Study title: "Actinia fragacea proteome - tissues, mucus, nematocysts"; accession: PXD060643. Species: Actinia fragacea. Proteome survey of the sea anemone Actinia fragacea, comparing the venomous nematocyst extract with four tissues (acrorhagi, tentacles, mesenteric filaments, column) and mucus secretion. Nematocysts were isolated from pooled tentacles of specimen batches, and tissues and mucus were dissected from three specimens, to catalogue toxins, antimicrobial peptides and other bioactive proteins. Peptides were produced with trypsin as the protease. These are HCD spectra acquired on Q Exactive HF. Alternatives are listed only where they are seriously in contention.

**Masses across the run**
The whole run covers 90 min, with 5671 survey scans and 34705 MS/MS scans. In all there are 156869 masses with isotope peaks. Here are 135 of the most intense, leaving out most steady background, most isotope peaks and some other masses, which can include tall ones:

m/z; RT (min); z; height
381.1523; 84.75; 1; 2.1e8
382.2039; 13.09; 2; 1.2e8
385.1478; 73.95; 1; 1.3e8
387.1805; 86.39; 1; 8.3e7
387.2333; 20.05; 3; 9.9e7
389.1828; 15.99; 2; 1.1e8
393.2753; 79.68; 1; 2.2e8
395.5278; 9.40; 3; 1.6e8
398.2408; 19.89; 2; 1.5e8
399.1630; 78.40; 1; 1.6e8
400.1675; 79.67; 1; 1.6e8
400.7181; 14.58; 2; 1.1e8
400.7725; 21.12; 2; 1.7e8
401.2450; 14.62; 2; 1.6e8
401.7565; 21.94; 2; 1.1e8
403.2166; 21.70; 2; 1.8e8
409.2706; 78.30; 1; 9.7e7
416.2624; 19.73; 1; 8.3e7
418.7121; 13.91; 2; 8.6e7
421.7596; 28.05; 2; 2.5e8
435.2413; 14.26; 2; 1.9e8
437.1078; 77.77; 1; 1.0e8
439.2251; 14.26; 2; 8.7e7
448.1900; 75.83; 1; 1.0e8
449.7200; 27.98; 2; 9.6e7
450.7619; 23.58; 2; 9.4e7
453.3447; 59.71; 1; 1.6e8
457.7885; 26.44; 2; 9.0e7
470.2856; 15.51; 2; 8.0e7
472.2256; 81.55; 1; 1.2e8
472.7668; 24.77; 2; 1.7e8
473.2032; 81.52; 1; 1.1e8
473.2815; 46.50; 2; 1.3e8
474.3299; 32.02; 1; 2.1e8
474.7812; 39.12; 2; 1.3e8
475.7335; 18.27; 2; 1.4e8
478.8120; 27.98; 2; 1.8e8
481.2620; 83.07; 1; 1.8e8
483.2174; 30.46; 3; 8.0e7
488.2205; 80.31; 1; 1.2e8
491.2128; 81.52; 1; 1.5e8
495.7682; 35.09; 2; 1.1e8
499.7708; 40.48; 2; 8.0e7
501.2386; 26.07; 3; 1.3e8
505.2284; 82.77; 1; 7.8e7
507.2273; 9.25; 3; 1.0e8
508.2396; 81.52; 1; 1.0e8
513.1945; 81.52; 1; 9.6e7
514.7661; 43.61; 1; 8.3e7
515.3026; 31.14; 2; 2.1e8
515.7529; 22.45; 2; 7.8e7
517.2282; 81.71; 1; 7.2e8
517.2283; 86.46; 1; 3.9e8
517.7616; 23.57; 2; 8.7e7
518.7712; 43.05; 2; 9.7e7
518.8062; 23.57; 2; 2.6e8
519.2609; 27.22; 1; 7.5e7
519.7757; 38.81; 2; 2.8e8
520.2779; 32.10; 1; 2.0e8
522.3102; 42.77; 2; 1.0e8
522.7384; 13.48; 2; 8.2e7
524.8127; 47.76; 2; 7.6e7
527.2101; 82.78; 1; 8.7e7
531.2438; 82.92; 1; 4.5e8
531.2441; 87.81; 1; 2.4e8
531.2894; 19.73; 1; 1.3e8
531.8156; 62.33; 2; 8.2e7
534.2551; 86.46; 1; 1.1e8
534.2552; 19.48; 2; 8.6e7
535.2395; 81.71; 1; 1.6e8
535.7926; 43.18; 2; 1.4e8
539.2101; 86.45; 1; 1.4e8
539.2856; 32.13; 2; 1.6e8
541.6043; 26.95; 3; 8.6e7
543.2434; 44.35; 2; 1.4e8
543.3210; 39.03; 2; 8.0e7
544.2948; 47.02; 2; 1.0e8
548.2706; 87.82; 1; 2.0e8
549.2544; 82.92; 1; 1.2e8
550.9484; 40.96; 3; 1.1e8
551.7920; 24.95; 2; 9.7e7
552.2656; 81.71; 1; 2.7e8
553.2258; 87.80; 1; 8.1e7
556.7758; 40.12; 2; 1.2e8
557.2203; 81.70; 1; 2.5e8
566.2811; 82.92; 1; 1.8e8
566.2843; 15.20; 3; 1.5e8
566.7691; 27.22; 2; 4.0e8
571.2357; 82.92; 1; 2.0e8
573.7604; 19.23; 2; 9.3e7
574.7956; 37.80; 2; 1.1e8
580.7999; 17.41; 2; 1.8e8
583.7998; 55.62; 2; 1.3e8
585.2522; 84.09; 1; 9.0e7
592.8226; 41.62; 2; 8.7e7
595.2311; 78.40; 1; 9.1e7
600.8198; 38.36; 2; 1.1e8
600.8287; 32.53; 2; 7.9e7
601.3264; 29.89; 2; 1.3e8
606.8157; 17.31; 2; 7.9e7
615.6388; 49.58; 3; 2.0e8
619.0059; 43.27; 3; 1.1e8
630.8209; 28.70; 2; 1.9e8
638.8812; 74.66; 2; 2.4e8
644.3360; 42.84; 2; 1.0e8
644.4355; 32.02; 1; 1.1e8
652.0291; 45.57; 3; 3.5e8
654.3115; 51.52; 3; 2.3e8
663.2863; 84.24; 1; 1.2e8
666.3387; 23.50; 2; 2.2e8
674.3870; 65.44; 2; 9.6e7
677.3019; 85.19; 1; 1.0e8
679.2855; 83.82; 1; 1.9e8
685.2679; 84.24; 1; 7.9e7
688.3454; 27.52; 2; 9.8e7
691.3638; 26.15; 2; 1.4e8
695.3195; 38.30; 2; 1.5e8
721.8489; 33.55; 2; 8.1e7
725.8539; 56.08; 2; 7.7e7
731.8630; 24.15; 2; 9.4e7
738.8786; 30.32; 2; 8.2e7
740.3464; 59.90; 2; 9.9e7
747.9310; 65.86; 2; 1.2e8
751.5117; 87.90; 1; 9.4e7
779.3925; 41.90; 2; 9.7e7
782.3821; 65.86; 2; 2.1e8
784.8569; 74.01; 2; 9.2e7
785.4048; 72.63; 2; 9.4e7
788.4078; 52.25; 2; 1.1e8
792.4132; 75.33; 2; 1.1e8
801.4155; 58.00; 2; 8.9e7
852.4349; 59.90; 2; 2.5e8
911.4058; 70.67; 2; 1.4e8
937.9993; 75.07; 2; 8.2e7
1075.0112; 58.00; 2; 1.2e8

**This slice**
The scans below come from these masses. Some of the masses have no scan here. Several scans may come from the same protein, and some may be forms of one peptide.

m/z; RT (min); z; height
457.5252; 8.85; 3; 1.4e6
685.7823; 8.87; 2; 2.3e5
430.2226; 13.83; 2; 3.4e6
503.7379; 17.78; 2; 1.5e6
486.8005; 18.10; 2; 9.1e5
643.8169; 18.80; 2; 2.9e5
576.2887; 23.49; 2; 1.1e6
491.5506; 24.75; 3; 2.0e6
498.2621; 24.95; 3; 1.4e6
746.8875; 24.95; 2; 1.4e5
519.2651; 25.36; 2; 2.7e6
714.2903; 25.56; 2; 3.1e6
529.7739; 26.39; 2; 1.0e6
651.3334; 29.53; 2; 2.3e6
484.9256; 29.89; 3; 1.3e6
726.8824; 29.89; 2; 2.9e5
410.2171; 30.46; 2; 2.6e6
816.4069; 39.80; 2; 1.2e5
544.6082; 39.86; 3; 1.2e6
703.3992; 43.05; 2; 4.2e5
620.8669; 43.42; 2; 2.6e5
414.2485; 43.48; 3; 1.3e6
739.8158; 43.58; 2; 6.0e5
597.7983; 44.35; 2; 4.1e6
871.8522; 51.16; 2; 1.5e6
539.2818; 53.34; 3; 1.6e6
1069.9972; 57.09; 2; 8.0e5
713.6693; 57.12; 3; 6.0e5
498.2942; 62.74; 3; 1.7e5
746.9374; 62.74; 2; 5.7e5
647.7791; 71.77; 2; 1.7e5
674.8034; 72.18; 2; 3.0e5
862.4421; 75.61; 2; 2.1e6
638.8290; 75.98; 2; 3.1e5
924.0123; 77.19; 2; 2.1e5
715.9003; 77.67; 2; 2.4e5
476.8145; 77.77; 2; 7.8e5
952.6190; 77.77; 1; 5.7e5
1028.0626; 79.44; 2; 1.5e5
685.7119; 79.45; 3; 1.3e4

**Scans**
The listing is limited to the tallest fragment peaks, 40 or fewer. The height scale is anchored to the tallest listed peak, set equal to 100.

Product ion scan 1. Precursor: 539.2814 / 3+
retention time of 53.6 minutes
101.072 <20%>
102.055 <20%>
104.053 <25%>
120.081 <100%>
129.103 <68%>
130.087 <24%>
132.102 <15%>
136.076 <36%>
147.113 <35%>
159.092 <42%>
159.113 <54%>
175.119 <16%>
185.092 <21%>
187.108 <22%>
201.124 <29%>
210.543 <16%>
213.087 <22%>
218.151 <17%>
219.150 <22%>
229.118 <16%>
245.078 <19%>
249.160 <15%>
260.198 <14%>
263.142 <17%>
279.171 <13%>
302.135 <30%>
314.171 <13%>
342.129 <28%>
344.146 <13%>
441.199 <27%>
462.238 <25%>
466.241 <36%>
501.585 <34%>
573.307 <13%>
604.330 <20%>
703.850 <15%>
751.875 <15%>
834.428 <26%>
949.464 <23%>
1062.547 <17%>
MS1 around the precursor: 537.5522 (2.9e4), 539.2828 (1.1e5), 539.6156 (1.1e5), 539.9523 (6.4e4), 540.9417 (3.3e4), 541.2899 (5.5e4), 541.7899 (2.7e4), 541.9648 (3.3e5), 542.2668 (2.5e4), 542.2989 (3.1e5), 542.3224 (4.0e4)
Proposed peptide: IPDEVIDMVKEEAK (prob. 99%)
From: U6 snRNA-associated Sm-like protein LSm4 (LOC116291920, A0A6P8HQR7, Actinia tenebrosa)
Peaks accounted for:
- 102.06: E immonium
- 104.05: M immonium
- 129.10: y1-H2O
- 130.09: y1-NH3
- 147.11: y1
- 201.12: y2-NH3
- 218.15: y2
- 342.13: int. PDE
- 344.15: int. DEV
- 441.20: int. PDEV
- 501.59: y13^3
- 604.33: y5
- 751.88: y13^2
- 834.43: y7
- 949.46: y8
- 1062.55: y9

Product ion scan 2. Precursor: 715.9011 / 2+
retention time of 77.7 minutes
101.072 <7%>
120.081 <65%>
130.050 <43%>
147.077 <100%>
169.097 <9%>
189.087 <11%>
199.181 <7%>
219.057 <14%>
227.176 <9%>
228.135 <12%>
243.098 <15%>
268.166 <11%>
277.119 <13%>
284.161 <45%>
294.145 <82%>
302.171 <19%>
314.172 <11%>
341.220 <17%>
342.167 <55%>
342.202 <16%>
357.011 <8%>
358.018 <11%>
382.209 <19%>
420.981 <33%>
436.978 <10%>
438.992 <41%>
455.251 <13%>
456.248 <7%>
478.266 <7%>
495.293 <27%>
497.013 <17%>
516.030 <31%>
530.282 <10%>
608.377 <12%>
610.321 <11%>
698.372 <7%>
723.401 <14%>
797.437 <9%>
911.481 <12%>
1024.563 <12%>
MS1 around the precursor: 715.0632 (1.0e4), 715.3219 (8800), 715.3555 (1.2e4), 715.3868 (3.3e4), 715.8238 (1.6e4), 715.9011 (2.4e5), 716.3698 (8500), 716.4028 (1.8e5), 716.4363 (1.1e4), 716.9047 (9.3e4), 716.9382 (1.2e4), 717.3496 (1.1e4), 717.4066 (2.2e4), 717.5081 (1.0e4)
Proposed peptide: STLLDPAVNLLFQ (prob. 99%)
From: Pre-mRNA-splicing regulator WTAP-like (LOC116295831, A0A6P8HW96, Actinia tenebrosa)
Peaks accounted for:
- 101.07: Q immonium
- 120.08: F immonium
- 130.05: y1-NH3
- 147.08: y1
- 169.10: int. PA
- 189.09: b2
- 199.18: int. LL-CO
- 227.18: int. LL
- 228.14: int. NL
- 268.17: int. PAV
- 277.12: y2-NH3
- 284.16: b3-H2O
- 294.15: y2
- 302.17: b3
- 341.22: int. NLL
- 342.20: int. LLD
- 382.21: int. PAVN
- 495.29: int. PAVNL
- 530.28: b5
- 608.38: int. PAVNLL
- 698.37: b7
- 797.44: b8
- 911.48: b9
- 1024.56: b10

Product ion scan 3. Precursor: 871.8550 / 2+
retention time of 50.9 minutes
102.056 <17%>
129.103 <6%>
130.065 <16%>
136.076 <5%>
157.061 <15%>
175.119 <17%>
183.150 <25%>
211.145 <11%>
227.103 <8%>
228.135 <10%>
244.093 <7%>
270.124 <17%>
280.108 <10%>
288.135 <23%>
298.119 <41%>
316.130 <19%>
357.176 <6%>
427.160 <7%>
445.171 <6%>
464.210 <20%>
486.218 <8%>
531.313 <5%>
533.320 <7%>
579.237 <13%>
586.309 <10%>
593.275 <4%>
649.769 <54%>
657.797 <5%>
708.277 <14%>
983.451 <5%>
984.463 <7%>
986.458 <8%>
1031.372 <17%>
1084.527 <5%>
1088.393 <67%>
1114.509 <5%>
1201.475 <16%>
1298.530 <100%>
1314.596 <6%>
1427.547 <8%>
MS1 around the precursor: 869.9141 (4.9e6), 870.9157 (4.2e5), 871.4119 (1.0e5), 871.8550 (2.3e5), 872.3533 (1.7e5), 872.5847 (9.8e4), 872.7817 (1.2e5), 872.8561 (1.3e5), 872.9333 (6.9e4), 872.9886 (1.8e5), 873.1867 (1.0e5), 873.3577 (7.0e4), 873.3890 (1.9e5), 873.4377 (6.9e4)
Proposed peptide: EWEPLGC(+57.02)YEDSSDR (prob. 99%)
From: Uncharacterized protein LOC116305510 (LOC116305510, A0A6P8IZY8, Actinia tenebrosa)
Peaks accounted for:
- 102.06: a1
- 136.08: Y immonium
- 175.12: y1
- 183.15: int. PL-CO
- 211.15: int. PL
- 227.10: int. EP
- 288.14: a2
- 298.12: b2-H2O
- 316.13: b2
- 427.16: b3-H2O
- 445.17: b3
- 464.21: y4
- 579.24: y5
- 649.77: y11^2
- 708.28: y6
- 1031.37: y8
- 1088.39: y9
- 1201.48: y10
- 1298.53: y11

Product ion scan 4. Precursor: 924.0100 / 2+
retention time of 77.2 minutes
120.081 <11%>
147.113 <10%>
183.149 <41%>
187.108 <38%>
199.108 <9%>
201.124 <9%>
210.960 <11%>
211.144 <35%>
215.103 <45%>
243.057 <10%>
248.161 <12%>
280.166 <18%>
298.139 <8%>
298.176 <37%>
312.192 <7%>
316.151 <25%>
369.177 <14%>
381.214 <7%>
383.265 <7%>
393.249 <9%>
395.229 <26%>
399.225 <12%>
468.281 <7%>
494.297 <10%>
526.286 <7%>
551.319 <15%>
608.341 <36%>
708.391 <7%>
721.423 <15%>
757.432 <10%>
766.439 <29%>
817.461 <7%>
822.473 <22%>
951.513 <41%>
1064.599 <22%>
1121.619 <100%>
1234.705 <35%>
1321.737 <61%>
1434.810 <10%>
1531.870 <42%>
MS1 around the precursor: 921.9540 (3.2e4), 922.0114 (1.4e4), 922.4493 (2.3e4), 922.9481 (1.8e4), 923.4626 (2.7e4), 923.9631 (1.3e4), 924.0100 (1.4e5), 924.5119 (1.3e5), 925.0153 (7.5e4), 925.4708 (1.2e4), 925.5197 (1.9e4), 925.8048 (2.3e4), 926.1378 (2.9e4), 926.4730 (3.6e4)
Proposed peptide: DVTPLSLGIETLGGVFTK (prob. 99%)
From: Stress-70 protein, mitochondrial-like (LOC116296580, A0A6P8HYV7, Actinia tenebrosa)
Peaks accounted for:
- 120.08: F immonium
- 147.11: y1
- 183.15: int. PL-CO
- 187.11: a2
- 199.11: int. TP
- 201.12: int. VT
- 211.14: int. PL
- 215.10: b2
- 248.16: y2
- 280.17: int. VTP-H2O
- 298.14: b3-H2O
- 298.18: int. VTP
- 312.19: int. TPL
- 316.15: b3
- 395.23: y3
- 399.23: int. TPLS
- 468.28: int. PLSLG
- 494.30: y4
- 526.29: b5
- 551.32: y5
- 608.34: y6
- 708.39: b7-H2O
- 721.42: y7
- 757.43: y15-H2O^2
- 766.44: y15^2
- 822.47: y8
- 951.51: y9
- 1064.60: y10
- 1121.62: y11
- 1234.71: y12
- 1321.74: y13
- 1434.81: y14
- 1531.87: y15

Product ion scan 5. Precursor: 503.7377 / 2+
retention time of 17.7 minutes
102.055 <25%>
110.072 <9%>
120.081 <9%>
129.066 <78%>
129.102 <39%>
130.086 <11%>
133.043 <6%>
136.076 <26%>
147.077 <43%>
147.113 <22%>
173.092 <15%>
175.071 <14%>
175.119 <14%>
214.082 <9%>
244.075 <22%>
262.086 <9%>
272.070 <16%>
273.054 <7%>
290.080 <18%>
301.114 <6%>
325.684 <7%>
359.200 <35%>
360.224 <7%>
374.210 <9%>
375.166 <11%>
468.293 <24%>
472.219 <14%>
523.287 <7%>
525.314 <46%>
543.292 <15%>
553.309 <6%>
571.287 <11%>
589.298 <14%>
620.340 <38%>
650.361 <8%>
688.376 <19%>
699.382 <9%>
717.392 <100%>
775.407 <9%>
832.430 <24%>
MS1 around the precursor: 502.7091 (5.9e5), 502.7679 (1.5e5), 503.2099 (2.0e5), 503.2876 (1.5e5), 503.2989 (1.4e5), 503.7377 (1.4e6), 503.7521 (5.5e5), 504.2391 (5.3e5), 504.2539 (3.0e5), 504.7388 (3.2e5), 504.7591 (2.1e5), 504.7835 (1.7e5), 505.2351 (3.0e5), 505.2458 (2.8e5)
Proposed peptide: EC(+57.02)PPYNVK (prob. 99%)
From: Uncharacterized protein LOC116305510 (LOC116305510, A0A6P8IZY8, Actinia tenebrosa)
Peaks accounted for:
- 102.06: a1
- 129.10: y1-H2O
- 130.09: y1-NH3
- 133.04: C(cam) immonium
- 136.08: Y immonium
- 147.11: y1
- 262.09: a2
- 272.07: b2-H2O
- 290.08: b2
- 359.20: y6^2
- 360.22: y3
- 375.17: int. PYN
- 472.22: int. PPYN
- 523.29: y4
- 571.29: int. PPYNV
- 620.34: y5
- 717.39: y6

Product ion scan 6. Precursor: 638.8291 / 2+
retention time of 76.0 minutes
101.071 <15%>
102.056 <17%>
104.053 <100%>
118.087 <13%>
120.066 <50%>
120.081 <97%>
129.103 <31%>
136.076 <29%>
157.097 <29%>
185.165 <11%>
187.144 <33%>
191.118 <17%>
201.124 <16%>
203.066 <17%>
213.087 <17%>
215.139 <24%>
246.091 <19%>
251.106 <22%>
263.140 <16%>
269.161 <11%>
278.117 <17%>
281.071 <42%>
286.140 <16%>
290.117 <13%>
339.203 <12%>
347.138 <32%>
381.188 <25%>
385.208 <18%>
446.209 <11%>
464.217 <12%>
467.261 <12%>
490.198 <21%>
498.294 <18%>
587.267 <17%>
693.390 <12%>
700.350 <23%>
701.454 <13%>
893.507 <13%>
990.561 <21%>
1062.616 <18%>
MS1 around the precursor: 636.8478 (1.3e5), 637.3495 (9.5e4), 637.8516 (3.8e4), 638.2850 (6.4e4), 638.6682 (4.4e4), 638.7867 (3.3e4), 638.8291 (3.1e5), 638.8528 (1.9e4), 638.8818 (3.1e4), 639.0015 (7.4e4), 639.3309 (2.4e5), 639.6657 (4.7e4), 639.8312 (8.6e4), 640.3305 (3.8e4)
Proposed peptide: SDIGDVLLVGGMT (prob. 99%)
From: Stress-70 protein, mitochondrial-like (LOC116296580, A0A6P8HYV7, Actinia tenebrosa)
Peaks accounted for:
- 102.06: y1-H2O
- 104.05: M immonium
- 120.07: y1
- 203.07: b2
- 246.09: int. GGM
- 251.11: y2
- 286.14: int. DIG
- 290.12: y3-H2O
- 347.14: y4-H2O
- 385.21: int. IGDV
- 446.21: y5-H2O
- 464.22: y5
- 587.27: b6
- 700.35: b7

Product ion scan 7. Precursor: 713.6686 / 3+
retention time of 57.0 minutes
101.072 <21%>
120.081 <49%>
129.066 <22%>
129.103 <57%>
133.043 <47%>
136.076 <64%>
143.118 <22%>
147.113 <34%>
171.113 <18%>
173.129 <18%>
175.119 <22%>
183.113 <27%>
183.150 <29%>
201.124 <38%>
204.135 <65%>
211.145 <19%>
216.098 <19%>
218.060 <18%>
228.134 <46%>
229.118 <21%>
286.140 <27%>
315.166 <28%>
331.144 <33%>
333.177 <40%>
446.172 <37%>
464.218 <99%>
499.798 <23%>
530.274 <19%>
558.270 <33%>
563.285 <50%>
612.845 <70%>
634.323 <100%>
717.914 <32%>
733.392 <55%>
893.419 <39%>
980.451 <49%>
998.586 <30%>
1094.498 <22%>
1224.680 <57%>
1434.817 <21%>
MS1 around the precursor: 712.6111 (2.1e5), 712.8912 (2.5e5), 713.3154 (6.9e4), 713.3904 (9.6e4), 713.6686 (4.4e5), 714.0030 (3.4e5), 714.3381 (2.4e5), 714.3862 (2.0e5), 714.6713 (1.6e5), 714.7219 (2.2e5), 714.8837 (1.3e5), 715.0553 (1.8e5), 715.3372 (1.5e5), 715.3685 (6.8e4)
Proposed peptide: GAVC(+57.02)GIDLGTTNSC(+57.02)VAVMEGK (prob. 99%)
From: Stress-70 protein, mitochondrial-like (LOC116296580, A0A6P8HYV7, Actinia tenebrosa)
Peaks accounted for:
- 101.07: a2
- 129.07: b2
- 129.10: y1-H2O
- 133.04: C(cam) immonium
- 143.12: int. AV-CO
- 147.11: y1
- 171.11: int. AV
- 201.12: int. ID-CO
- 204.14: y2
- 216.10: int. TN
- 218.06: int. C(+57.02)G
- 228.13: b3
- 229.12: int. ID
- 286.14: int. GID
- 315.17: y3-H2O
- 331.14: int. AVC(+57.02)
- 333.18: y3
- 446.17: int. C(+57.02)GID
- 464.22: y4
- 530.27: a6
- 558.27: b6
- 563.29: y5
- 634.32: y6
- 733.39: y7
- 893.42: y8
- 980.45: y9
- 1094.50: y10

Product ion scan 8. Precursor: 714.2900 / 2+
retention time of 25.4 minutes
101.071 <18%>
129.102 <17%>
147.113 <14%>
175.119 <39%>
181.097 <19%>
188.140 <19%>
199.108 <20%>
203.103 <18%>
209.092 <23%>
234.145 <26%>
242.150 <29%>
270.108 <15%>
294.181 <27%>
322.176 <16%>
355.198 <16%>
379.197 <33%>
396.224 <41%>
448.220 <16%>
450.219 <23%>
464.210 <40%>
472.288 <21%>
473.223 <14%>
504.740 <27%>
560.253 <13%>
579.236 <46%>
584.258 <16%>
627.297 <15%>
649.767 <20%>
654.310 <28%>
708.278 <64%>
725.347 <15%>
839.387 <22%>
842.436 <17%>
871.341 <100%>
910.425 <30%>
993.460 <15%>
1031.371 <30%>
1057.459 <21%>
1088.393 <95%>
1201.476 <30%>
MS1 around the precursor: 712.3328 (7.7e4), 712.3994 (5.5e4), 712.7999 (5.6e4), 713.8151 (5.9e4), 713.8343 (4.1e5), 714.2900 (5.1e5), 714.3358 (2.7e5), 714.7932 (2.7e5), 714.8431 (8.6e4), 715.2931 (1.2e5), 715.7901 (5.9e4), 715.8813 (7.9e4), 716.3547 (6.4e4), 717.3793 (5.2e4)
Against scan 3, this peptide measures about 315.13 Da lighter. Recurring here: that scan's y1, y4, y5, y6, y8, y9, y10 and y11^2.
Proposed peptide: EPLGC(+57.02)YEDSSDR (prob. 99%)
From: Uncharacterized protein LOC116305510 (LOC116305510, A0A6P8IZY8, Actinia tenebrosa)
Peaks accounted for:
- 175.12: y1
- 199.11: a2
- 209.09: b2-H2O
- 322.18: b3-H2O
- 379.20: b4-H2O
- 464.21: y4
- 579.24: y5
- 649.77: y11^2
- 708.28: y6
- 871.34: y7
- 1031.37: y8
- 1088.39: y9
- 1201.48: y10

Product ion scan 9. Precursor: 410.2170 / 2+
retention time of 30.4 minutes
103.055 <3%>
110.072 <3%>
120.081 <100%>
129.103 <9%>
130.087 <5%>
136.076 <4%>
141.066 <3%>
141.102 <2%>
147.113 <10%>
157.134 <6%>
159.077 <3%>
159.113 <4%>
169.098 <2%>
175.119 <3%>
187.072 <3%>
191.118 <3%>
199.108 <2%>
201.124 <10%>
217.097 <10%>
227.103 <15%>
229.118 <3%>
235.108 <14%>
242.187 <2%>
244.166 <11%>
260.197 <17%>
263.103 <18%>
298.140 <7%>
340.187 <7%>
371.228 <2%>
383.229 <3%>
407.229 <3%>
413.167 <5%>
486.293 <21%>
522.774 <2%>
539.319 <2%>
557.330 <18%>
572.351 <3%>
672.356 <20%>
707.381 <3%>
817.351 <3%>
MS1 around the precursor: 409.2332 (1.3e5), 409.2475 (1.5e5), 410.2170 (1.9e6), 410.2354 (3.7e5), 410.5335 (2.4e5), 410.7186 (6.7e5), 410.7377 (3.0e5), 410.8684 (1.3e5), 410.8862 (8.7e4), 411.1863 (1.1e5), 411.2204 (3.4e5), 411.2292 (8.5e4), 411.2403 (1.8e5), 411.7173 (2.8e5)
Proposed peptide: FDAPEIK (prob. 99%)
From: Stress-70 protein, mitochondrial-like (LOC116296580, A0A6P8HYV7, Actinia tenebrosa)
Peaks accounted for:
- 120.08: F immonium
- 129.10: y1-H2O
- 130.09: y1-NH3
- 141.10: int. AP-CO
- 147.11: y1
- 159.08: int. DA-CO
- 169.10: int. AP
- 187.07: int. DA
- 199.11: int. PE-CO
- 227.10: int. PE
- 235.11: a2
- 242.19: y2-H2O
- 260.20: y2
- 263.10: b2
- 298.14: int. APE
- 340.19: int. PEI
- 371.23: y3-H2O
- 413.17: int. DAPE
- 486.29: y4
- 539.32: y5-H2O
- 557.33: y5
- 672.36: y6

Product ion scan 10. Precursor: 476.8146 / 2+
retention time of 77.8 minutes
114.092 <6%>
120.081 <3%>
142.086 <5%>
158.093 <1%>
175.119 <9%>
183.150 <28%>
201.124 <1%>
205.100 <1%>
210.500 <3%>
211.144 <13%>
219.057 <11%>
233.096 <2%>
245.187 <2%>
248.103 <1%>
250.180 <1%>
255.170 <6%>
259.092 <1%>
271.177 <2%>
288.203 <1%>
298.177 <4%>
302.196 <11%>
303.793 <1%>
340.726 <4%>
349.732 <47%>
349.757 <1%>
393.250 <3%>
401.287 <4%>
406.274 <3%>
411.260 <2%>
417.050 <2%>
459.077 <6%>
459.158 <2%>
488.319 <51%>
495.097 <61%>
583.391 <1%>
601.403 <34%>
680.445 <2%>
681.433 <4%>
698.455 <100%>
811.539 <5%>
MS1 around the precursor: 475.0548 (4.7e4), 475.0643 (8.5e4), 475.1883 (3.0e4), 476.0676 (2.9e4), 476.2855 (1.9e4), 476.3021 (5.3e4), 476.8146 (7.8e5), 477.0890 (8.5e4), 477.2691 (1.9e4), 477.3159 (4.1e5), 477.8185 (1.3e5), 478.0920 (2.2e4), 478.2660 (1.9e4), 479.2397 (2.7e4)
Proposed peptide: (+42.01)-VLPLSLLR (prob. 99%)
From: U6 snRNA-associated Sm-like protein LSm4 (LOC116291920, A0A6P8HQR7, Actinia tenebrosa)
Peaks accounted for:
- 114.09: a1
- 142.09: b1
- 158.09: y1-NH3
- 175.12: y1
- 183.15: int. LP-CO
- 201.12: int. LS
- 211.14: int. LP
- 255.17: b2
- 271.18: y2-NH3
- 288.20: y2
- 298.18: int. PLS
- 340.73: y6-H2O^2
- 349.73: y6^2
- 401.29: y3
- 406.27: y7^2
- 411.26: int. LPLS
- 488.32: y4
- 583.39: y5-H2O
- 601.40: y5
- 680.45: y6-H2O
- 681.43: y6-NH3
- 698.46: y6
- 811.54: y7

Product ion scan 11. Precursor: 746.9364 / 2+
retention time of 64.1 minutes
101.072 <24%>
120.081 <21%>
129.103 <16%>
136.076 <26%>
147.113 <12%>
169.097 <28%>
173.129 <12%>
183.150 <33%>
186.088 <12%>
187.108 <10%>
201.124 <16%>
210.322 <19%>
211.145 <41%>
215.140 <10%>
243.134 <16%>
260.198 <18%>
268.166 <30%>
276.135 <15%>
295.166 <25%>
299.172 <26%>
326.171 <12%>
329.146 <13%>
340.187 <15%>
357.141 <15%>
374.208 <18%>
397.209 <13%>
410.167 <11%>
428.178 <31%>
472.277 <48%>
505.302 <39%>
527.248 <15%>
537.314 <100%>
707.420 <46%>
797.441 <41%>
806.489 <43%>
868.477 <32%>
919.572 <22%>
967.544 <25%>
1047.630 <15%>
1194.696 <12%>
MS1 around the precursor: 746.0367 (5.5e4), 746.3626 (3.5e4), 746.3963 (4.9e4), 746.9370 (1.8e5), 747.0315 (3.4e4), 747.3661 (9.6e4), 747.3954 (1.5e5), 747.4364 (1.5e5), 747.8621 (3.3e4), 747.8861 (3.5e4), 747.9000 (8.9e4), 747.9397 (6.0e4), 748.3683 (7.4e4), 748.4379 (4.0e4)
Proposed peptide: LGQFQLVGIPPAPR (prob. 90%)
From: Stress-70 protein, mitochondrial-like (LOC116296580, A0A6P8HYV7, Actinia tenebrosa)
Peaks accounted for:
- 101.07: Q immonium
- 120.08: F immonium
- 268.17: int. GIP
- 299.17: b3
- 537.31: y5
- 707.42: y7
- 806.49: y8
- 919.57: y9
- 1047.63: y10
- 1194.70: y11

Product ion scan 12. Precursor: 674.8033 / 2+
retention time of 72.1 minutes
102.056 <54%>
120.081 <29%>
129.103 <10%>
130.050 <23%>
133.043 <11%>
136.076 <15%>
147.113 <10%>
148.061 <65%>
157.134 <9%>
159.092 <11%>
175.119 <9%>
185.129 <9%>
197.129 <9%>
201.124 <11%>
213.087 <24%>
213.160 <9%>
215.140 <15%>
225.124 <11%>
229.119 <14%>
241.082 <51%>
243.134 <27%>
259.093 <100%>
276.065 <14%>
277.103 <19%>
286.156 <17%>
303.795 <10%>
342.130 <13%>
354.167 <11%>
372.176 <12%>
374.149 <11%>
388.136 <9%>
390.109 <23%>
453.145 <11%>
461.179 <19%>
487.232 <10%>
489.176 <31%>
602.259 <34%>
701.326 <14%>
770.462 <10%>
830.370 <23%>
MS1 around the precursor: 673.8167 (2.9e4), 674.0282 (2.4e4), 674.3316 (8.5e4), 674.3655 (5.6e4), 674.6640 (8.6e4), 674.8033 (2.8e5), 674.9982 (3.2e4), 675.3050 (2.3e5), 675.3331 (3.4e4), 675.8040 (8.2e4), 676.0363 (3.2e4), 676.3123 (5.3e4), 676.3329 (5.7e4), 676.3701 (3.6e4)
Proposed peptide: DC(+57.02)GGVLVELEEE (prob. 99%)
From: Methylmalonyl-CoA epimerase, mitochondrial (LOC116306131, A0A6P8J344, Actinia tenebrosa)
Peaks accounted for:
- 102.06: E immonium
- 130.05: y1-H2O
- 133.04: C(cam) immonium
- 148.06: y1
- 201.12: int. VE-CO
- 213.16: int. VL
- 215.14: int. EL-CO
- 225.12: int. EL-H2O
- 229.12: int. VE
- 243.13: int. EL
- 259.09: y2-H2O
- 276.07: b2
- 277.10: y2
- 354.17: int. ELE-H2O
- 372.18: int. ELE
- 374.15: int. C(+57.02)GGV
- 388.14: y3-H2O
- 390.11: b4
- 461.18: a5
- 489.18: b5
- 602.26: b6
- 701.33: b7
- 830.37: b8

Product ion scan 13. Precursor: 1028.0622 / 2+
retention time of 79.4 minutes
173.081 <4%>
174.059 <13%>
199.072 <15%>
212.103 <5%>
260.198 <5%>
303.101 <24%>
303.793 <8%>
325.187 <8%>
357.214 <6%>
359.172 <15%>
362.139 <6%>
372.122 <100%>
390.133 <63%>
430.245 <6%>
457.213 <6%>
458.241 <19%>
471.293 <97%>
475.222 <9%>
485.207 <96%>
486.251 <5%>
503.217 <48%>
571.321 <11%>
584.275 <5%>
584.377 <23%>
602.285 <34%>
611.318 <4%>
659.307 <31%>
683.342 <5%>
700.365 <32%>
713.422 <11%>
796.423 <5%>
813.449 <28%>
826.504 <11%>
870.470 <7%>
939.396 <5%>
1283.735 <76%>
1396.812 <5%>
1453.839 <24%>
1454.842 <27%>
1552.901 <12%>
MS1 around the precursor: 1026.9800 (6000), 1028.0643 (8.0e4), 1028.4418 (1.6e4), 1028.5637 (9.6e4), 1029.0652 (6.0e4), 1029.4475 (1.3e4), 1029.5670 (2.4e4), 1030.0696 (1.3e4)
Proposed peptide: (+42.01)-MESLVGLPFNVLEIPNLK (prob. 99%)
From: Oligosaccharyltransferase complex subunit (LOC116298532, A0A6P8I2X3, Actinia tenebrosa)
Peaks accounted for:
- 174.06: b1
- 212.10: int. PN
- 260.20: y2
- 303.10: b2
- 325.19: int. IPN
- 357.21: y3-NH3
- 359.17: int. PFN
- 362.14: a3
- 372.12: b3-H2O
- 390.13: b3
- 458.24: int. PFNV
- 471.29: y4
- 475.22: a4
- 485.21: b4-H2O
- 503.22: b4
- 571.32: int. PFNVL
- 584.28: b5-H2O
- 584.38: y5
- 602.29: b5
- 659.31: b6
- 700.37: int. PFNVLE
- 713.42: y6
- 826.50: y7
- 1283.74: y11
- 1396.81: y12
- 1453.84: y13
- 1454.84: y13 isotope
- 1552.90: y14

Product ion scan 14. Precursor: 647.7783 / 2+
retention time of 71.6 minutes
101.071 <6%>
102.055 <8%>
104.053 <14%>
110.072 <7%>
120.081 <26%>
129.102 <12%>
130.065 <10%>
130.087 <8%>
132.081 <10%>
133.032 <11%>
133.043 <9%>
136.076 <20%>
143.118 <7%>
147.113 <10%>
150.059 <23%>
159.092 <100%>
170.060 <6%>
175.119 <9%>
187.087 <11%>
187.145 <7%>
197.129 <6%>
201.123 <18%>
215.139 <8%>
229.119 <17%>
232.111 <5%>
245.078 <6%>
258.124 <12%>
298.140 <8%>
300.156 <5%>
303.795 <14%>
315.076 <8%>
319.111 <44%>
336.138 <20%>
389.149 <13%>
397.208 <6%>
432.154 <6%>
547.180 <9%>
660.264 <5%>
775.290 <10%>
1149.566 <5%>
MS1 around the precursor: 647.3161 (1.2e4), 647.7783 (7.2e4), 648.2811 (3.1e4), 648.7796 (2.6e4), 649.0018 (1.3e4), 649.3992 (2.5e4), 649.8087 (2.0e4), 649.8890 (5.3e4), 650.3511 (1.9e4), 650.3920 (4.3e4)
Proposed peptide: no confident match

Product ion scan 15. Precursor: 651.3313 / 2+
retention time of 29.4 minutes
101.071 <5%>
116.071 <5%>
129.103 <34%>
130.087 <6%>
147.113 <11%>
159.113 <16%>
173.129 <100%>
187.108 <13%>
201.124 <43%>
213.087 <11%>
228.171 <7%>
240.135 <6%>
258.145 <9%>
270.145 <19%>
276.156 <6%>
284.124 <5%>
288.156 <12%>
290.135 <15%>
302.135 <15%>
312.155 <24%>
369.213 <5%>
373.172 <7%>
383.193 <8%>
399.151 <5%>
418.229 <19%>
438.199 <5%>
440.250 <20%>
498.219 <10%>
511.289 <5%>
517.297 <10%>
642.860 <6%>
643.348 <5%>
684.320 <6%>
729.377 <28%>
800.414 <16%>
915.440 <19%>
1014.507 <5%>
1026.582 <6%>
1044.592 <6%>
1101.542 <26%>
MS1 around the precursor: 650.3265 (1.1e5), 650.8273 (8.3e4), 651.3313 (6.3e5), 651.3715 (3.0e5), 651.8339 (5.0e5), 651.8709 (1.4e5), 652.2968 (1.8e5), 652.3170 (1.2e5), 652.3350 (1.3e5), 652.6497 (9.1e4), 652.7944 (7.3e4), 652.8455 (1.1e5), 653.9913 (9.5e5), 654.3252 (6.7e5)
Proposed peptide: TVSVDAPDVKPSS (prob. 99%)
From: Extended synaptotagmin-2-A-like isoform X1 (LOC116301742, A0A6P8IIN0, Actinia tenebrosa)
Peaks accounted for:
- 159.11: int. VS-CO
- 173.13: a2
- 187.11: int. VS
- 201.12: b2
- 213.09: int. PD
- 228.17: int. VK
- 270.15: b3-H2O
- 284.12: int. DAP
- 288.16: b3
- 290.14: y3
- 302.14: int. SVD
- 312.16: int. PDV
- 369.21: b4-H2O
- 373.17: int. SVDA
- 383.19: int. VDAP
- 399.15: int. DAPD
- 418.23: y4
- 440.25: int. PDVK
- 517.30: y5
- 729.38: y7
- 800.41: y8
- 915.44: y9
- 1014.51: y10
- 1101.54: y11

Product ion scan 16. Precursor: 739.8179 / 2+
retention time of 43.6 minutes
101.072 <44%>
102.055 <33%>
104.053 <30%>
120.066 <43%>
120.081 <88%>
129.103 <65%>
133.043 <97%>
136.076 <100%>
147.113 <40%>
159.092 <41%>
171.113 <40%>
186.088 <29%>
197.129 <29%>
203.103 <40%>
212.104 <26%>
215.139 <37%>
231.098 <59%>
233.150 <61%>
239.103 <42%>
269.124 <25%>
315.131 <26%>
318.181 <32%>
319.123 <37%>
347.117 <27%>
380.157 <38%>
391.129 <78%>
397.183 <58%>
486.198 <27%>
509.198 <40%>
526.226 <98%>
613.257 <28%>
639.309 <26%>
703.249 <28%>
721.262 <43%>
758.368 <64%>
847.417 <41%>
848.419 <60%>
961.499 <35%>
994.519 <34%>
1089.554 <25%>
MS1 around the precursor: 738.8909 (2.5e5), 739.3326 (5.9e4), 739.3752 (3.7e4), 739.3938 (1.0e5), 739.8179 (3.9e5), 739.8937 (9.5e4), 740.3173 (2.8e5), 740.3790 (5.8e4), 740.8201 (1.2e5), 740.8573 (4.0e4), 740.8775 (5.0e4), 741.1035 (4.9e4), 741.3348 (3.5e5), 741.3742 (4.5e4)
Proposed peptide: TEC(+57.02)WGSPNGQEIT (prob. 85%)
From: Uncharacterized protein LOC116305510 (LOC116305510, A0A6P8IZY8, Actinia tenebrosa)
Peaks accounted for:
- 101.07: Q immonium
- 102.06: y1-H2O
- 120.07: y1
- 133.04: C(cam) immonium
- 159.09: W immonium
- 203.10: a2
- 215.14: y2-H2O
- 231.10: b2
- 233.15: y2
- 269.12: int. PNG
- 315.13: int. GQE
- 391.13: b3
- 397.18: int. PNGQ
- 526.23: int. PNGQE
- 639.31: int. PNGQEI
- 703.25: b6-H2O
- 721.26: b6
- 758.37: y7

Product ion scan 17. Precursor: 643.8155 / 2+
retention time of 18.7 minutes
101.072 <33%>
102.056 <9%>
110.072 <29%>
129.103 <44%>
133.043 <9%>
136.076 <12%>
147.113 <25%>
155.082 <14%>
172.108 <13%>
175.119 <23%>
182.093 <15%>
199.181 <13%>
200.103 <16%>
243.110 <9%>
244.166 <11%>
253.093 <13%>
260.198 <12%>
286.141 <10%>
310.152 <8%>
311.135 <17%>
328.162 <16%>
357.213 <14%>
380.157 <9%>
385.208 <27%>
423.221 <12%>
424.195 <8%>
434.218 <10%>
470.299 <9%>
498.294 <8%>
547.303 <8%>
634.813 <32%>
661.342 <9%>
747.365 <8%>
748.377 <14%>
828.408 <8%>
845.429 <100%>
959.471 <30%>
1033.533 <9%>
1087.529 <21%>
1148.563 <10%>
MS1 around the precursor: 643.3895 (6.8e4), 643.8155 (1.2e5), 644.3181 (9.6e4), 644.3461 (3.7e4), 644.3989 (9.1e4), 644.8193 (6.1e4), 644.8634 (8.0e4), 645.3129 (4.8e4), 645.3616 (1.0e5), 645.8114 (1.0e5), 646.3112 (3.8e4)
Proposed peptide: QAQNPSNIQMR (prob. 90%)
From: Pre-mRNA-splicing regulator WTAP-like (LOC116295831, A0A6P8HW96, Actinia tenebrosa)
Peaks accounted for:
- 101.07: a1
- 172.11: a2
- 175.12: y1
- 182.09: b2-H2O
- 200.10: b2
- 243.11: int. QN
- 310.15: b3-H2O
- 311.14: b3-NH3
- 328.16: b3
- 423.22: y7^2
- 424.20: b4-H2O
- 434.22: y3
- 547.30: y4
- 634.81: p-H2O^2
- 661.34: y5
- 748.38: y6
- 828.41: y7-NH3
- 845.43: y7
- 959.47: y8
- 1087.53: y9

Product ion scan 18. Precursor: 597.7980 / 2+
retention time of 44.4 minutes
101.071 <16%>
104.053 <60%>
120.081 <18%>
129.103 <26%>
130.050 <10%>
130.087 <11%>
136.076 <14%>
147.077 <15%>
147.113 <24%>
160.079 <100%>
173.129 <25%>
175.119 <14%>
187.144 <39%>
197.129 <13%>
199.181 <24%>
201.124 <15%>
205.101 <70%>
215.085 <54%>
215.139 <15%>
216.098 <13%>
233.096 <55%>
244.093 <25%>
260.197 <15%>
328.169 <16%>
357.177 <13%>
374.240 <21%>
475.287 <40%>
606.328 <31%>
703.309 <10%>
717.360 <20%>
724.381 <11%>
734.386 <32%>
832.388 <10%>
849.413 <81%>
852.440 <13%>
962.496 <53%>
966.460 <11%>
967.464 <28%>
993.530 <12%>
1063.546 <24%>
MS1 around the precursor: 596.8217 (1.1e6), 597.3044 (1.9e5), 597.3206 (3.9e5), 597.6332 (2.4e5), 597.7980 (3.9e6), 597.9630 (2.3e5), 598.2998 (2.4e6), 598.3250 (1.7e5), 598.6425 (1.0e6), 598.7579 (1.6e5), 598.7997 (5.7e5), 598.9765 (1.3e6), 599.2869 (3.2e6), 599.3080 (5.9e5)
Proposed peptide: MTLDQMTNIK (prob. 99%)
From: Uncharacterized protein LOC116295620 isoform X1 (LOC116295620, A0A6P8I381, Actinia tenebrosa)
Peaks accounted for:
- 101.07: Q immonium
- 104.05: M immonium
- 129.10: y1-H2O
- 130.09: y1-NH3
- 147.11: y1
- 187.14: int. TL-CO
- 197.13: int. TL-H2O
- 205.10: a2
- 215.09: b2-H2O
- 215.14: int. TL
- 216.10: int. TN
- 233.10: b2
- 244.09: int. DQ
- 260.20: y2
- 328.17: b3-H2O
- 357.18: int. LDQ
- 374.24: y3
- 475.29: y4
- 606.33: y5
- 717.36: y6-NH3
- 734.39: y6
- 832.39: y7-NH3
- 849.41: y7
- 962.50: y8
- 1063.55: y9

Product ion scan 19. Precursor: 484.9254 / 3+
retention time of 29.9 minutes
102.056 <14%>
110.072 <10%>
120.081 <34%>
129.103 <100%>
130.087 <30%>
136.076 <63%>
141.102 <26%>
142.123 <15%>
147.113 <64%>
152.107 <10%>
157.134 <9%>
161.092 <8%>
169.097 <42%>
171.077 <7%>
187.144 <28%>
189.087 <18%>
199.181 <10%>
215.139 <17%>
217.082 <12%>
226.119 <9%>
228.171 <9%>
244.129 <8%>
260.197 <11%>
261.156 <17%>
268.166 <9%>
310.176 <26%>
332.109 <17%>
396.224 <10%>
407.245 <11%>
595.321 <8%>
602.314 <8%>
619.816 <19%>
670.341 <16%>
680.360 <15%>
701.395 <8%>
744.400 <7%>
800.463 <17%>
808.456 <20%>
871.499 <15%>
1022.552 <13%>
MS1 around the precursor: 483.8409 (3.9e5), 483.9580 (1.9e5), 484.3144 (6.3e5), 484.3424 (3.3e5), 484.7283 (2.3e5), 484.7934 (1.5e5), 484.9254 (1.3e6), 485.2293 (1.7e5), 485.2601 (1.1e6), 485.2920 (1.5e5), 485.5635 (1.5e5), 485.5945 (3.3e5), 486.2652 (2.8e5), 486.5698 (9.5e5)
Proposed peptide: LTSEDVKEQIYK (prob. 99%)
From: Small ribosomal subunit protein uS15 (LOC116299558, A0A6P8I7U3, Actinia tenebrosa)
Peaks accounted for:
- 102.06: E immonium
- 129.10: y1-H2O
- 130.09: y1-NH3
- 136.08: Y immonium
- 147.11: y1
- 161.09: int. TS-CO
- 171.08: int. TS-H2O
- 187.14: a2
- 189.09: int. TS
- 215.14: b2
- 217.08: int. SE
- 228.17: int. VK
- 310.18: y2
- 332.11: int. SED
- 619.82: y10^2
- 670.34: y11^2
- 680.36: y5
- 808.46: y6
- 1022.55: y8

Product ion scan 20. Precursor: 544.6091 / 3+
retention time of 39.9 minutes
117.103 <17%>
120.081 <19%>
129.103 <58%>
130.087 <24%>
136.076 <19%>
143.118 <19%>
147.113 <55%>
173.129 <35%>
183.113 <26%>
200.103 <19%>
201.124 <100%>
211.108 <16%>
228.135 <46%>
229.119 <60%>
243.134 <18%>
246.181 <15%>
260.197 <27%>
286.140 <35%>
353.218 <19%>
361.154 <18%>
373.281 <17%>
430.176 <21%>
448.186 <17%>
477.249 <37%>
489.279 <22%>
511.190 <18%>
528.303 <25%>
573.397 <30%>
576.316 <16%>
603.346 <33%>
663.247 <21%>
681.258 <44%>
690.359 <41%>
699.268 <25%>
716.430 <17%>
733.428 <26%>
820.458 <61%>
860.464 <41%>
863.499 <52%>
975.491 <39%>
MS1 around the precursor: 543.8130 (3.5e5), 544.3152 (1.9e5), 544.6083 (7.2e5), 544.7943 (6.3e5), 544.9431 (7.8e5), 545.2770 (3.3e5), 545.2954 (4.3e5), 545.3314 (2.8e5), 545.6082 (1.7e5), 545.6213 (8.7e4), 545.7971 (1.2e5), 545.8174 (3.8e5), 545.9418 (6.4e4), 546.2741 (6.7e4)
Proposed peptide: DSGHNSTLSC(+57.02)SLILK (prob. 99%)
From: Extended synaptotagmin-2-A-like isoform X1 (LOC116301742, A0A6P8IIN0, Actinia tenebrosa)
Peaks accounted for:
- 129.10: y1-H2O
- 130.09: y1-NH3
- 147.11: y1
- 260.20: y2
- 361.15: int. LSC(+57.02)
- 373.28: y3
- 448.19: int. LSC(+57.02)S
- 511.19: b5
- 573.40: y5
- 681.26: b7-H2O
- 699.27: b7
- 733.43: y6
- 820.46: y7

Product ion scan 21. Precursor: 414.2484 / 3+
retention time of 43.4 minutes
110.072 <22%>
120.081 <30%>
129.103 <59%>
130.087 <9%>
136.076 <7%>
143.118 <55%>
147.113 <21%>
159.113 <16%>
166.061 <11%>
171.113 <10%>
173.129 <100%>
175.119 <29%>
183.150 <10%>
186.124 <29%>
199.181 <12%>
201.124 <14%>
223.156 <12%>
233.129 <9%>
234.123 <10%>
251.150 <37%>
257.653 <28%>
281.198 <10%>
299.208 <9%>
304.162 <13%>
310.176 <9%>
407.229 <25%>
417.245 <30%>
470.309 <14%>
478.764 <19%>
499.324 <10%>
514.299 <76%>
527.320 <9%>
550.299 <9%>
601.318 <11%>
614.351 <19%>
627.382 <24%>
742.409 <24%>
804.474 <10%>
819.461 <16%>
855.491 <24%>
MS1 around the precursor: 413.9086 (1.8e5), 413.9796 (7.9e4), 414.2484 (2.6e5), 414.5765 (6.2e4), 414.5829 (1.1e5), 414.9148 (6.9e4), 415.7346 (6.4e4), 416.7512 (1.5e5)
Proposed peptide: SIGKLDLPLER (prob. 99%)
From: Extended synaptotagmin-2-A-like isoform X1 (LOC116301742, A0A6P8IIN0, Actinia tenebrosa)
Peaks accounted for:
- 143.12: int. IG-CO
- 171.11: int. IG
- 173.13: a2
- 175.12: y1
- 186.12: int. GK
- 201.12: b2
- 257.65: y4^2
- 299.21: int. IGK
- 304.16: y2
- 417.25: y3
- 499.32: b5
- 514.30: y4
- 614.35: b6
- 627.38: y5
- 742.41: y6
- 855.49: y7

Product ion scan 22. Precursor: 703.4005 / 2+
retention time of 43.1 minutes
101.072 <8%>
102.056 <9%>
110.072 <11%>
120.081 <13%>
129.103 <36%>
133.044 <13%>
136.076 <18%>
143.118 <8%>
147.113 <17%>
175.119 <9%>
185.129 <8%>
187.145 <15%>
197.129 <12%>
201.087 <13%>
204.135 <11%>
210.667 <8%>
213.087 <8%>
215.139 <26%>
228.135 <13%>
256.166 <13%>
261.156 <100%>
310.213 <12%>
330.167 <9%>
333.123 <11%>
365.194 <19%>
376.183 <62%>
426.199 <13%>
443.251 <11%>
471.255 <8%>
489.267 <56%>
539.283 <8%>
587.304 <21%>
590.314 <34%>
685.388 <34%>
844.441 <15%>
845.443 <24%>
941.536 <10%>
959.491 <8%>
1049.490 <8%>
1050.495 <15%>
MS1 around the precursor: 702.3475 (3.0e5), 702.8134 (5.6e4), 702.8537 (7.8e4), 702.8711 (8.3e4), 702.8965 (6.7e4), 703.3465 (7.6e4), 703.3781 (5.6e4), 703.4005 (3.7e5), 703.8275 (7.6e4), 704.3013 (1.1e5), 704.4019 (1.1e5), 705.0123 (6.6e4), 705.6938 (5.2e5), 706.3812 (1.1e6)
Proposed peptide: LNHVAIAVPDLDK isolated at M+1 (prob. 70%)
From: Methylmalonyl-CoA epimerase, mitochondrial (LOC116306131, A0A6P8J344, Actinia tenebrosa), if the peptide is right
Peaks accounted for:
- 110.07: H immonium
- 129.10: y1-H2O
- 147.11: y1
- 228.14: b2
- 365.19: b3
- 587.30: y5
- 941.54: y9

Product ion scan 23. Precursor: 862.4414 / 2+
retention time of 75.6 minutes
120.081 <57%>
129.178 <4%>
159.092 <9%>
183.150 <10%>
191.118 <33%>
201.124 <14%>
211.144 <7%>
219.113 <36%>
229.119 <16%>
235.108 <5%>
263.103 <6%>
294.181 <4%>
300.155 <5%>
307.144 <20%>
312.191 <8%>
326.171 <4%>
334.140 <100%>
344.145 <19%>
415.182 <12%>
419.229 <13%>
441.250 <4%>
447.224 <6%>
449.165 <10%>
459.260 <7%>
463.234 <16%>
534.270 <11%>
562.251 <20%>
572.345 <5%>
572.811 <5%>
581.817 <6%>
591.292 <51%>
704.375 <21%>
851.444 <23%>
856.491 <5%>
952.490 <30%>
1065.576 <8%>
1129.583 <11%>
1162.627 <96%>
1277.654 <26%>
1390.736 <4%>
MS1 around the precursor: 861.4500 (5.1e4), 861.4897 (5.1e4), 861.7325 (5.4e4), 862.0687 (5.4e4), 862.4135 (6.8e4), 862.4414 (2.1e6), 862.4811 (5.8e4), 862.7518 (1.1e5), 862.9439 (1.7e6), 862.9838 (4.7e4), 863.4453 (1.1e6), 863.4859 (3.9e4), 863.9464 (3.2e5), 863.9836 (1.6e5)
Proposed peptide: FADLDPLTFIGGGVC(+71.04)K (prob. 70%)
From: Uncharacterized protein LOC116295620 isoform X1 (LOC116295620, A0A6P8I381, Actinia tenebrosa), if the peptide is right
Peaks accounted for:
- 120.08: F immonium
- 183.15: int. PL-CO
- 191.12: a2
- 201.12: int. DL-CO
- 211.14: int. PL
- 219.11: b2
- 229.12: int. DL
- 294.18: int. PLT-H2O
- 300.16: int. ADL
- 312.19: int. PLT
- 326.17: int. LDP
- 334.14: b3
- 344.15: int. DLD
- 415.18: int. ADLD
- 419.23: a4
- 447.22: b4
- 459.26: int. PLTF
- 534.27: y5
- 562.25: b5
- 572.35: int. PLTFI
- 572.81: y11-H2O^2
- 581.82: y11^2
- 591.29: y6
- 704.38: y7
- 851.44: y8
- 952.49: y9
- 1065.58: y10
- 1162.63: y11
- 1277.65: y12
- 1390.74: y13

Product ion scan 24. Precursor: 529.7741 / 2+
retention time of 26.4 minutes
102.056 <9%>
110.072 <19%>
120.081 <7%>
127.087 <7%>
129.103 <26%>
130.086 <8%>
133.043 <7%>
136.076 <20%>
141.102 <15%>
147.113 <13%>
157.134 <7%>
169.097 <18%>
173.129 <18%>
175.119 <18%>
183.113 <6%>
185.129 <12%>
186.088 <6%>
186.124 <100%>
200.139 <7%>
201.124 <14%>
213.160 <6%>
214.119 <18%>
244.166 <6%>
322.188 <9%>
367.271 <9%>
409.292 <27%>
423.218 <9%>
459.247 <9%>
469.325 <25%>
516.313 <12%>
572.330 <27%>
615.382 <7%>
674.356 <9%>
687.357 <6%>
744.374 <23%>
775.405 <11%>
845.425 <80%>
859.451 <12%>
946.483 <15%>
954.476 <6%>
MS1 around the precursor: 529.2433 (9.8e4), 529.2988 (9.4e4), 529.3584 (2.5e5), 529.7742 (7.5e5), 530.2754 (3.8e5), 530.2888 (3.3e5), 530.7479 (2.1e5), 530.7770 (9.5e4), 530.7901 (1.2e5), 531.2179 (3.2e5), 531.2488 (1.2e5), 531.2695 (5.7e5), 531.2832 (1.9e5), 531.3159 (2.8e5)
Proposed peptide: NVTGDLHFR (prob. 99%)
From: Extended synaptotagmin-2-A-like isoform X1 (LOC116301742, A0A6P8IIN0, Actinia tenebrosa)
Peaks accounted for:
- 110.07: H immonium
- 120.08: F immonium
- 173.13: int. VT-CO
- 175.12: y1
- 183.11: int. VT-H2O
- 186.12: a2
- 201.12: int. VT
- 214.12: b2
- 322.19: y2
- 423.22: y7^2
- 459.25: y3
- 572.33: y4
- 687.36: y5
- 744.37: y6
- 845.43: y7

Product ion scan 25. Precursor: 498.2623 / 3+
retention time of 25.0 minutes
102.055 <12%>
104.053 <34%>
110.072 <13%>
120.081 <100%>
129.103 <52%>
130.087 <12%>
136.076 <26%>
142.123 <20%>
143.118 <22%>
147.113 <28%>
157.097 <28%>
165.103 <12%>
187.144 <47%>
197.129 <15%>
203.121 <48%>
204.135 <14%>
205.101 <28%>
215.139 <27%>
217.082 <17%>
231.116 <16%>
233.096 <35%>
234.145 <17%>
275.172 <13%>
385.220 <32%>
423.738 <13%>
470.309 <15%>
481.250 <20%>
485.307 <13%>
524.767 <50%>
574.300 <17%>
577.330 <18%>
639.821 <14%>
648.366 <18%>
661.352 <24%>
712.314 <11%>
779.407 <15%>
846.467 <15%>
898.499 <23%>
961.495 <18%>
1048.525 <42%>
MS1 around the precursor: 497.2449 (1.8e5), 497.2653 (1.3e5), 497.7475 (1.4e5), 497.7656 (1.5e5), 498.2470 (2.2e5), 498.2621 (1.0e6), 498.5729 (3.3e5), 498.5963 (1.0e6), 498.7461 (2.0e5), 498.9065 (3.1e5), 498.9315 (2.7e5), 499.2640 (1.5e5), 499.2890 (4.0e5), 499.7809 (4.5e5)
Proposed peptide: ITMVSN(+0.98)GKGEIGASK (prob. 99%)
From: Flotillin-1-like (LOC116308665, A0A6P8JF55, Actinia tenebrosa)
Peaks accounted for:
- 102.06: E immonium
- 104.05: M immonium
- 129.10: y1-H2O
- 130.09: y1-NH3
- 147.11: y1
- 187.14: a2
- 197.13: b2-H2O
- 215.14: b2
- 234.15: y2
- 423.74: y9^2
- 481.25: y10^2
- 524.77: y11^2
- 574.30: y12^2
- 639.82: y13^2
- 661.35: y7
- 846.47: y9
- 961.50: y10
- 1048.53: y11

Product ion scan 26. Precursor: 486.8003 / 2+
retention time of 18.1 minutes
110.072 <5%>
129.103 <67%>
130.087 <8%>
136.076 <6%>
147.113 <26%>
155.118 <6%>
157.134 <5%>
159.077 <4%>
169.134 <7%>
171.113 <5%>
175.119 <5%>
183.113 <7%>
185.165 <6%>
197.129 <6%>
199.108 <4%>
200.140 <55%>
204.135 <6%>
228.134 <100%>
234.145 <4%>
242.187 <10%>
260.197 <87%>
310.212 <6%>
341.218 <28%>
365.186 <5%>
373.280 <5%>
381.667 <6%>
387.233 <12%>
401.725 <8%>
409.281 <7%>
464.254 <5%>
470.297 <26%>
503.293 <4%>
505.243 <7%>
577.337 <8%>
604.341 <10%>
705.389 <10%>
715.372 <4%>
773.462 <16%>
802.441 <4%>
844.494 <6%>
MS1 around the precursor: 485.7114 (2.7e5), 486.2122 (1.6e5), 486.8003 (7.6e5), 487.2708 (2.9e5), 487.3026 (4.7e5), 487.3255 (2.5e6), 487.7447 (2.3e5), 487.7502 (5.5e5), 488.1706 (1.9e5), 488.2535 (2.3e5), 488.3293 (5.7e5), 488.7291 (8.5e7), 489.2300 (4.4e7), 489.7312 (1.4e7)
Proposed peptide: KAPVLVMSK (prob. 99%)
From: Cytoplasmic dynein 1 intermediate chain 2-like (LOC116300080, A0A6P8IDY1, Actinia tenebrosa)
Peaks accounted for:
- 129.10: y1-H2O
- 130.09: y1-NH3
- 147.11: y1
- 183.11: b2-NH3
- 200.14: b2
- 234.15: y2
- 310.21: int. PVL
- 365.19: y3
- 387.23: y7^2
- 409.28: int. PVLV
- 464.25: y4
- 577.34: y5
- 773.46: y7
- 844.49: y8

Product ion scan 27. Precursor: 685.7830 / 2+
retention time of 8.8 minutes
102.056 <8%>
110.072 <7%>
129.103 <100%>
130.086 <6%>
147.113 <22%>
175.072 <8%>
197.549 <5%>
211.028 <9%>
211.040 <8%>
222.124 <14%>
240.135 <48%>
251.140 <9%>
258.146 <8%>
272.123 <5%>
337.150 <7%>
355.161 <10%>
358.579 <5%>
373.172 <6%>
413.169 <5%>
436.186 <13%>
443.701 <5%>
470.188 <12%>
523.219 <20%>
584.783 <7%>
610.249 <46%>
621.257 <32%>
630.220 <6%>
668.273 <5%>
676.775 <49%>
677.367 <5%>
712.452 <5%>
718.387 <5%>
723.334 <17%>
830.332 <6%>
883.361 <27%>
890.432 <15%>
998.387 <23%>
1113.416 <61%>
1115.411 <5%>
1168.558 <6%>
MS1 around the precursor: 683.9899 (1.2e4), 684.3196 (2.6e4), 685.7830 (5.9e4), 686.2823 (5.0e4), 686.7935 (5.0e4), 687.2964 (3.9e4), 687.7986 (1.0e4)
Proposed peptide: EKDDC(+57.02)LSSC(+57.02)EK (prob. 99%)
From: Uncharacterized protein LOC116303303 (LOC116303303, A0A6P8INR0, Actinia tenebrosa)
Peaks accounted for:
- 102.06: a1
- 129.10: y1-H2O
- 130.09: y1-NH3
- 147.11: y1
- 175.07: int. SS
- 240.14: b2-H2O
- 258.15: b2
- 355.16: b3-H2O
- 373.17: b3
- 436.19: y3
- 470.19: b4-H2O
- 523.22: y4
- 610.25: y5
- 621.26: y10^2
- 630.22: b5-H2O
- 676.78: p-H2O^2
- 723.33: y6
- 830.33: b7-H2O
- 883.36: y7
- 998.39: y8
- 1113.42: y9

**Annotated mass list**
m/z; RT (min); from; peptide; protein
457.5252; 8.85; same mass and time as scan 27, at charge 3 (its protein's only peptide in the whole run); EKDDC(+57.02)LSSC(+57.02)EK; Uncharacterized protein LOC116303303 (A0A6P8INR0) (rests on one peptide)
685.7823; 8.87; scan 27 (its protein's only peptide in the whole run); EKDDC(+57.02)LSSC(+57.02)EK; Uncharacterized protein LOC116303303 (A0A6P8INR0) (rests on one peptide)
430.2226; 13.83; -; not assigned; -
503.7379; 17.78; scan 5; EC(+57.02)PPYNVK; Uncharacterized protein LOC116305510 (A0A6P8IZY8)
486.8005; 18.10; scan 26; KAPVLVMSK; Cytoplasmic dynein 1 intermediate chain 2-like (A0A6P8IDY1)
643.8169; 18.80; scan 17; QAQNPSNIQMR; Pre-mRNA-splicing regulator WTAP-like (A0A6P8HW96)
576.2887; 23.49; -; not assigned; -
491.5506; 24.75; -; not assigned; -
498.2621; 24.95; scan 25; ITMVSN(+0.98)GKGEIGASK; Flotillin-1-like (A0A6P8JF55)
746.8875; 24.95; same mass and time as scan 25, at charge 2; ITMVSN(+0.98)GKGEIGASK; Flotillin-1-like (A0A6P8JF55)
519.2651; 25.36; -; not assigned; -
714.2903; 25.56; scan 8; EPLGC(+57.02)YEDSSDR; Uncharacterized protein LOC116305510 (A0A6P8IZY8)
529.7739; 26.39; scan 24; NVTGDLHFR; Extended synaptotagmin-2-A-like isoform X1 (A0A6P8IIN0)
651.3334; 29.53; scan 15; TVSVDAPDVKPSS; Extended synaptotagmin-2-A-like isoform X1 (A0A6P8IIN0)
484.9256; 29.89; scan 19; LTSEDVKEQIYK; Small ribosomal subunit protein uS15 (A0A6P8I7U3)
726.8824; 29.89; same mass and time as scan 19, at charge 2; LTSEDVKEQIYK; Small ribosomal subunit protein uS15 (A0A6P8I7U3)
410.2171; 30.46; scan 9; FDAPEIK; Stress-70 protein, mitochondrial-like (A0A6P8HYV7)
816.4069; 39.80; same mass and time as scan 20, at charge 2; DSGHNSTLSC(+57.02)SLILK; Extended synaptotagmin-2-A-like isoform X1 (A0A6P8IIN0)
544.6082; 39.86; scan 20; DSGHNSTLSC(+57.02)SLILK; Extended synaptotagmin-2-A-like isoform X1 (A0A6P8IIN0)
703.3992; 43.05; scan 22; LNHVAIAVPDLDK isolated at M+1 (uncertain); Methylmalonyl-CoA epimerase, mitochondrial (A0A6P8J344), if the peptide is right
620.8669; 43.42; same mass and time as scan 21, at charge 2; SIGKLDLPLER; Extended synaptotagmin-2-A-like isoform X1 (A0A6P8IIN0)
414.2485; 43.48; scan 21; SIGKLDLPLER; Extended synaptotagmin-2-A-like isoform X1 (A0A6P8IIN0)
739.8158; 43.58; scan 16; TEC(+57.02)WGSPNGQEIT; Uncharacterized protein LOC116305510 (A0A6P8IZY8)
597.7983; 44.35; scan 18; MTLDQMTNIK; Uncharacterized protein LOC116295620 isoform X1 (A0A6P8I381)
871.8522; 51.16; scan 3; EWEPLGC(+57.02)YEDSSDR; Uncharacterized protein LOC116305510 (A0A6P8IZY8)
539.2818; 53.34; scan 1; IPDEVIDMVKEEAK; U6 snRNA-associated Sm-like protein LSm4 (A0A6P8HQR7)
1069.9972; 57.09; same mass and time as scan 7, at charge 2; GAVC(+57.02)GIDLGTTNSC(+57.02)VAVMEGK; Stress-70 protein, mitochondrial-like (A0A6P8HYV7)
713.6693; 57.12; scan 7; GAVC(+57.02)GIDLGTTNSC(+57.02)VAVMEGK; Stress-70 protein, mitochondrial-like (A0A6P8HYV7)
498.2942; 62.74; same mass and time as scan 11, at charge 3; LGQFQLVGIPPAPR; Stress-70 protein, mitochondrial-like (A0A6P8HYV7)
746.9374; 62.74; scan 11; LGQFQLVGIPPAPR; Stress-70 protein, mitochondrial-like (A0A6P8HYV7)
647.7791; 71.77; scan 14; not assigned; -
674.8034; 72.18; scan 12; DC(+57.02)GGVLVELEEE; Methylmalonyl-CoA epimerase, mitochondrial (A0A6P8J344)
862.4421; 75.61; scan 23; FADLDPLTFIGGGVC(+71.04)K (uncertain); Uncharacterized protein LOC116295620 isoform X1 (A0A6P8I381), if the peptide is right
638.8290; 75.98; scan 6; SDIGDVLLVGGMT; Stress-70 protein, mitochondrial-like (A0A6P8HYV7)
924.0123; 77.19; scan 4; DVTPLSLGIETLGGVFTK; Stress-70 protein, mitochondrial-like (A0A6P8HYV7)
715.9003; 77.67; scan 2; STLLDPAVNLLFQ; Pre-mRNA-splicing regulator WTAP-like (A0A6P8HW96)
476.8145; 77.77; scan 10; (+42.01)-VLPLSLLR; U6 snRNA-associated Sm-like protein LSm4 (A0A6P8HQR7)
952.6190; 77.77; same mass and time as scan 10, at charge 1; (+42.01)-VLPLSLLR; U6 snRNA-associated Sm-like protein LSm4 (A0A6P8HQR7)
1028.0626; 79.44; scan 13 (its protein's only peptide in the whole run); (+42.01)-MESLVGLPFNVLEIPNLK; Oligosaccharyltransferase complex subunit (A0A6P8I2X3) (rests on one peptide)
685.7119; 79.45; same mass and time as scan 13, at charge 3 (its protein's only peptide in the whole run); (+42.01)-MESLVGLPFNVLEIPNLK; Oligosaccharyltransferase complex subunit (A0A6P8I2X3) (rests on one peptide)

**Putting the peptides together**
- Scans 1 and 10: 2 peptides of U6 snRNA-associated Sm-like protein LSm4 (LOC116291920, A0A6P8HQR7, Actinia tenebrosa). These scans cover residues 2-9 and 72-85 of its 136 residues.
- Scans 2 and 17: 2 peptides of Pre-mRNA-splicing regulator WTAP-like (LOC116295831, A0A6P8HW96, Actinia tenebrosa). These scans cover residues 116-139 of its 421 residues.
- Scans 3, 5, 8 and 16: 4 peptides of Uncharacterized protein LOC116305510 (LOC116305510, A0A6P8IZY8, Actinia tenebrosa). These scans cover residues 146-159, 202-214 and 268-275 of its 285 residues.
- Scans 4, 6, 7, 9 and 11: 5 peptides of Stress-70 protein, mitochondrial-like (LOC116296580, A0A6P8HYV7, Actinia tenebrosa). These scans cover residues 56-76, 131-137, 318-330, 379-396 and 440-453 of its 626 residues.
- Scans 15, 20, 21 and 24: 4 peptides of Extended synaptotagmin-2-A-like isoform X1 (LOC116301742, A0A6P8IIN0, Actinia tenebrosa). These scans cover residues 7-19, 540-550, 567-581 and 639-647 of its 772 residues.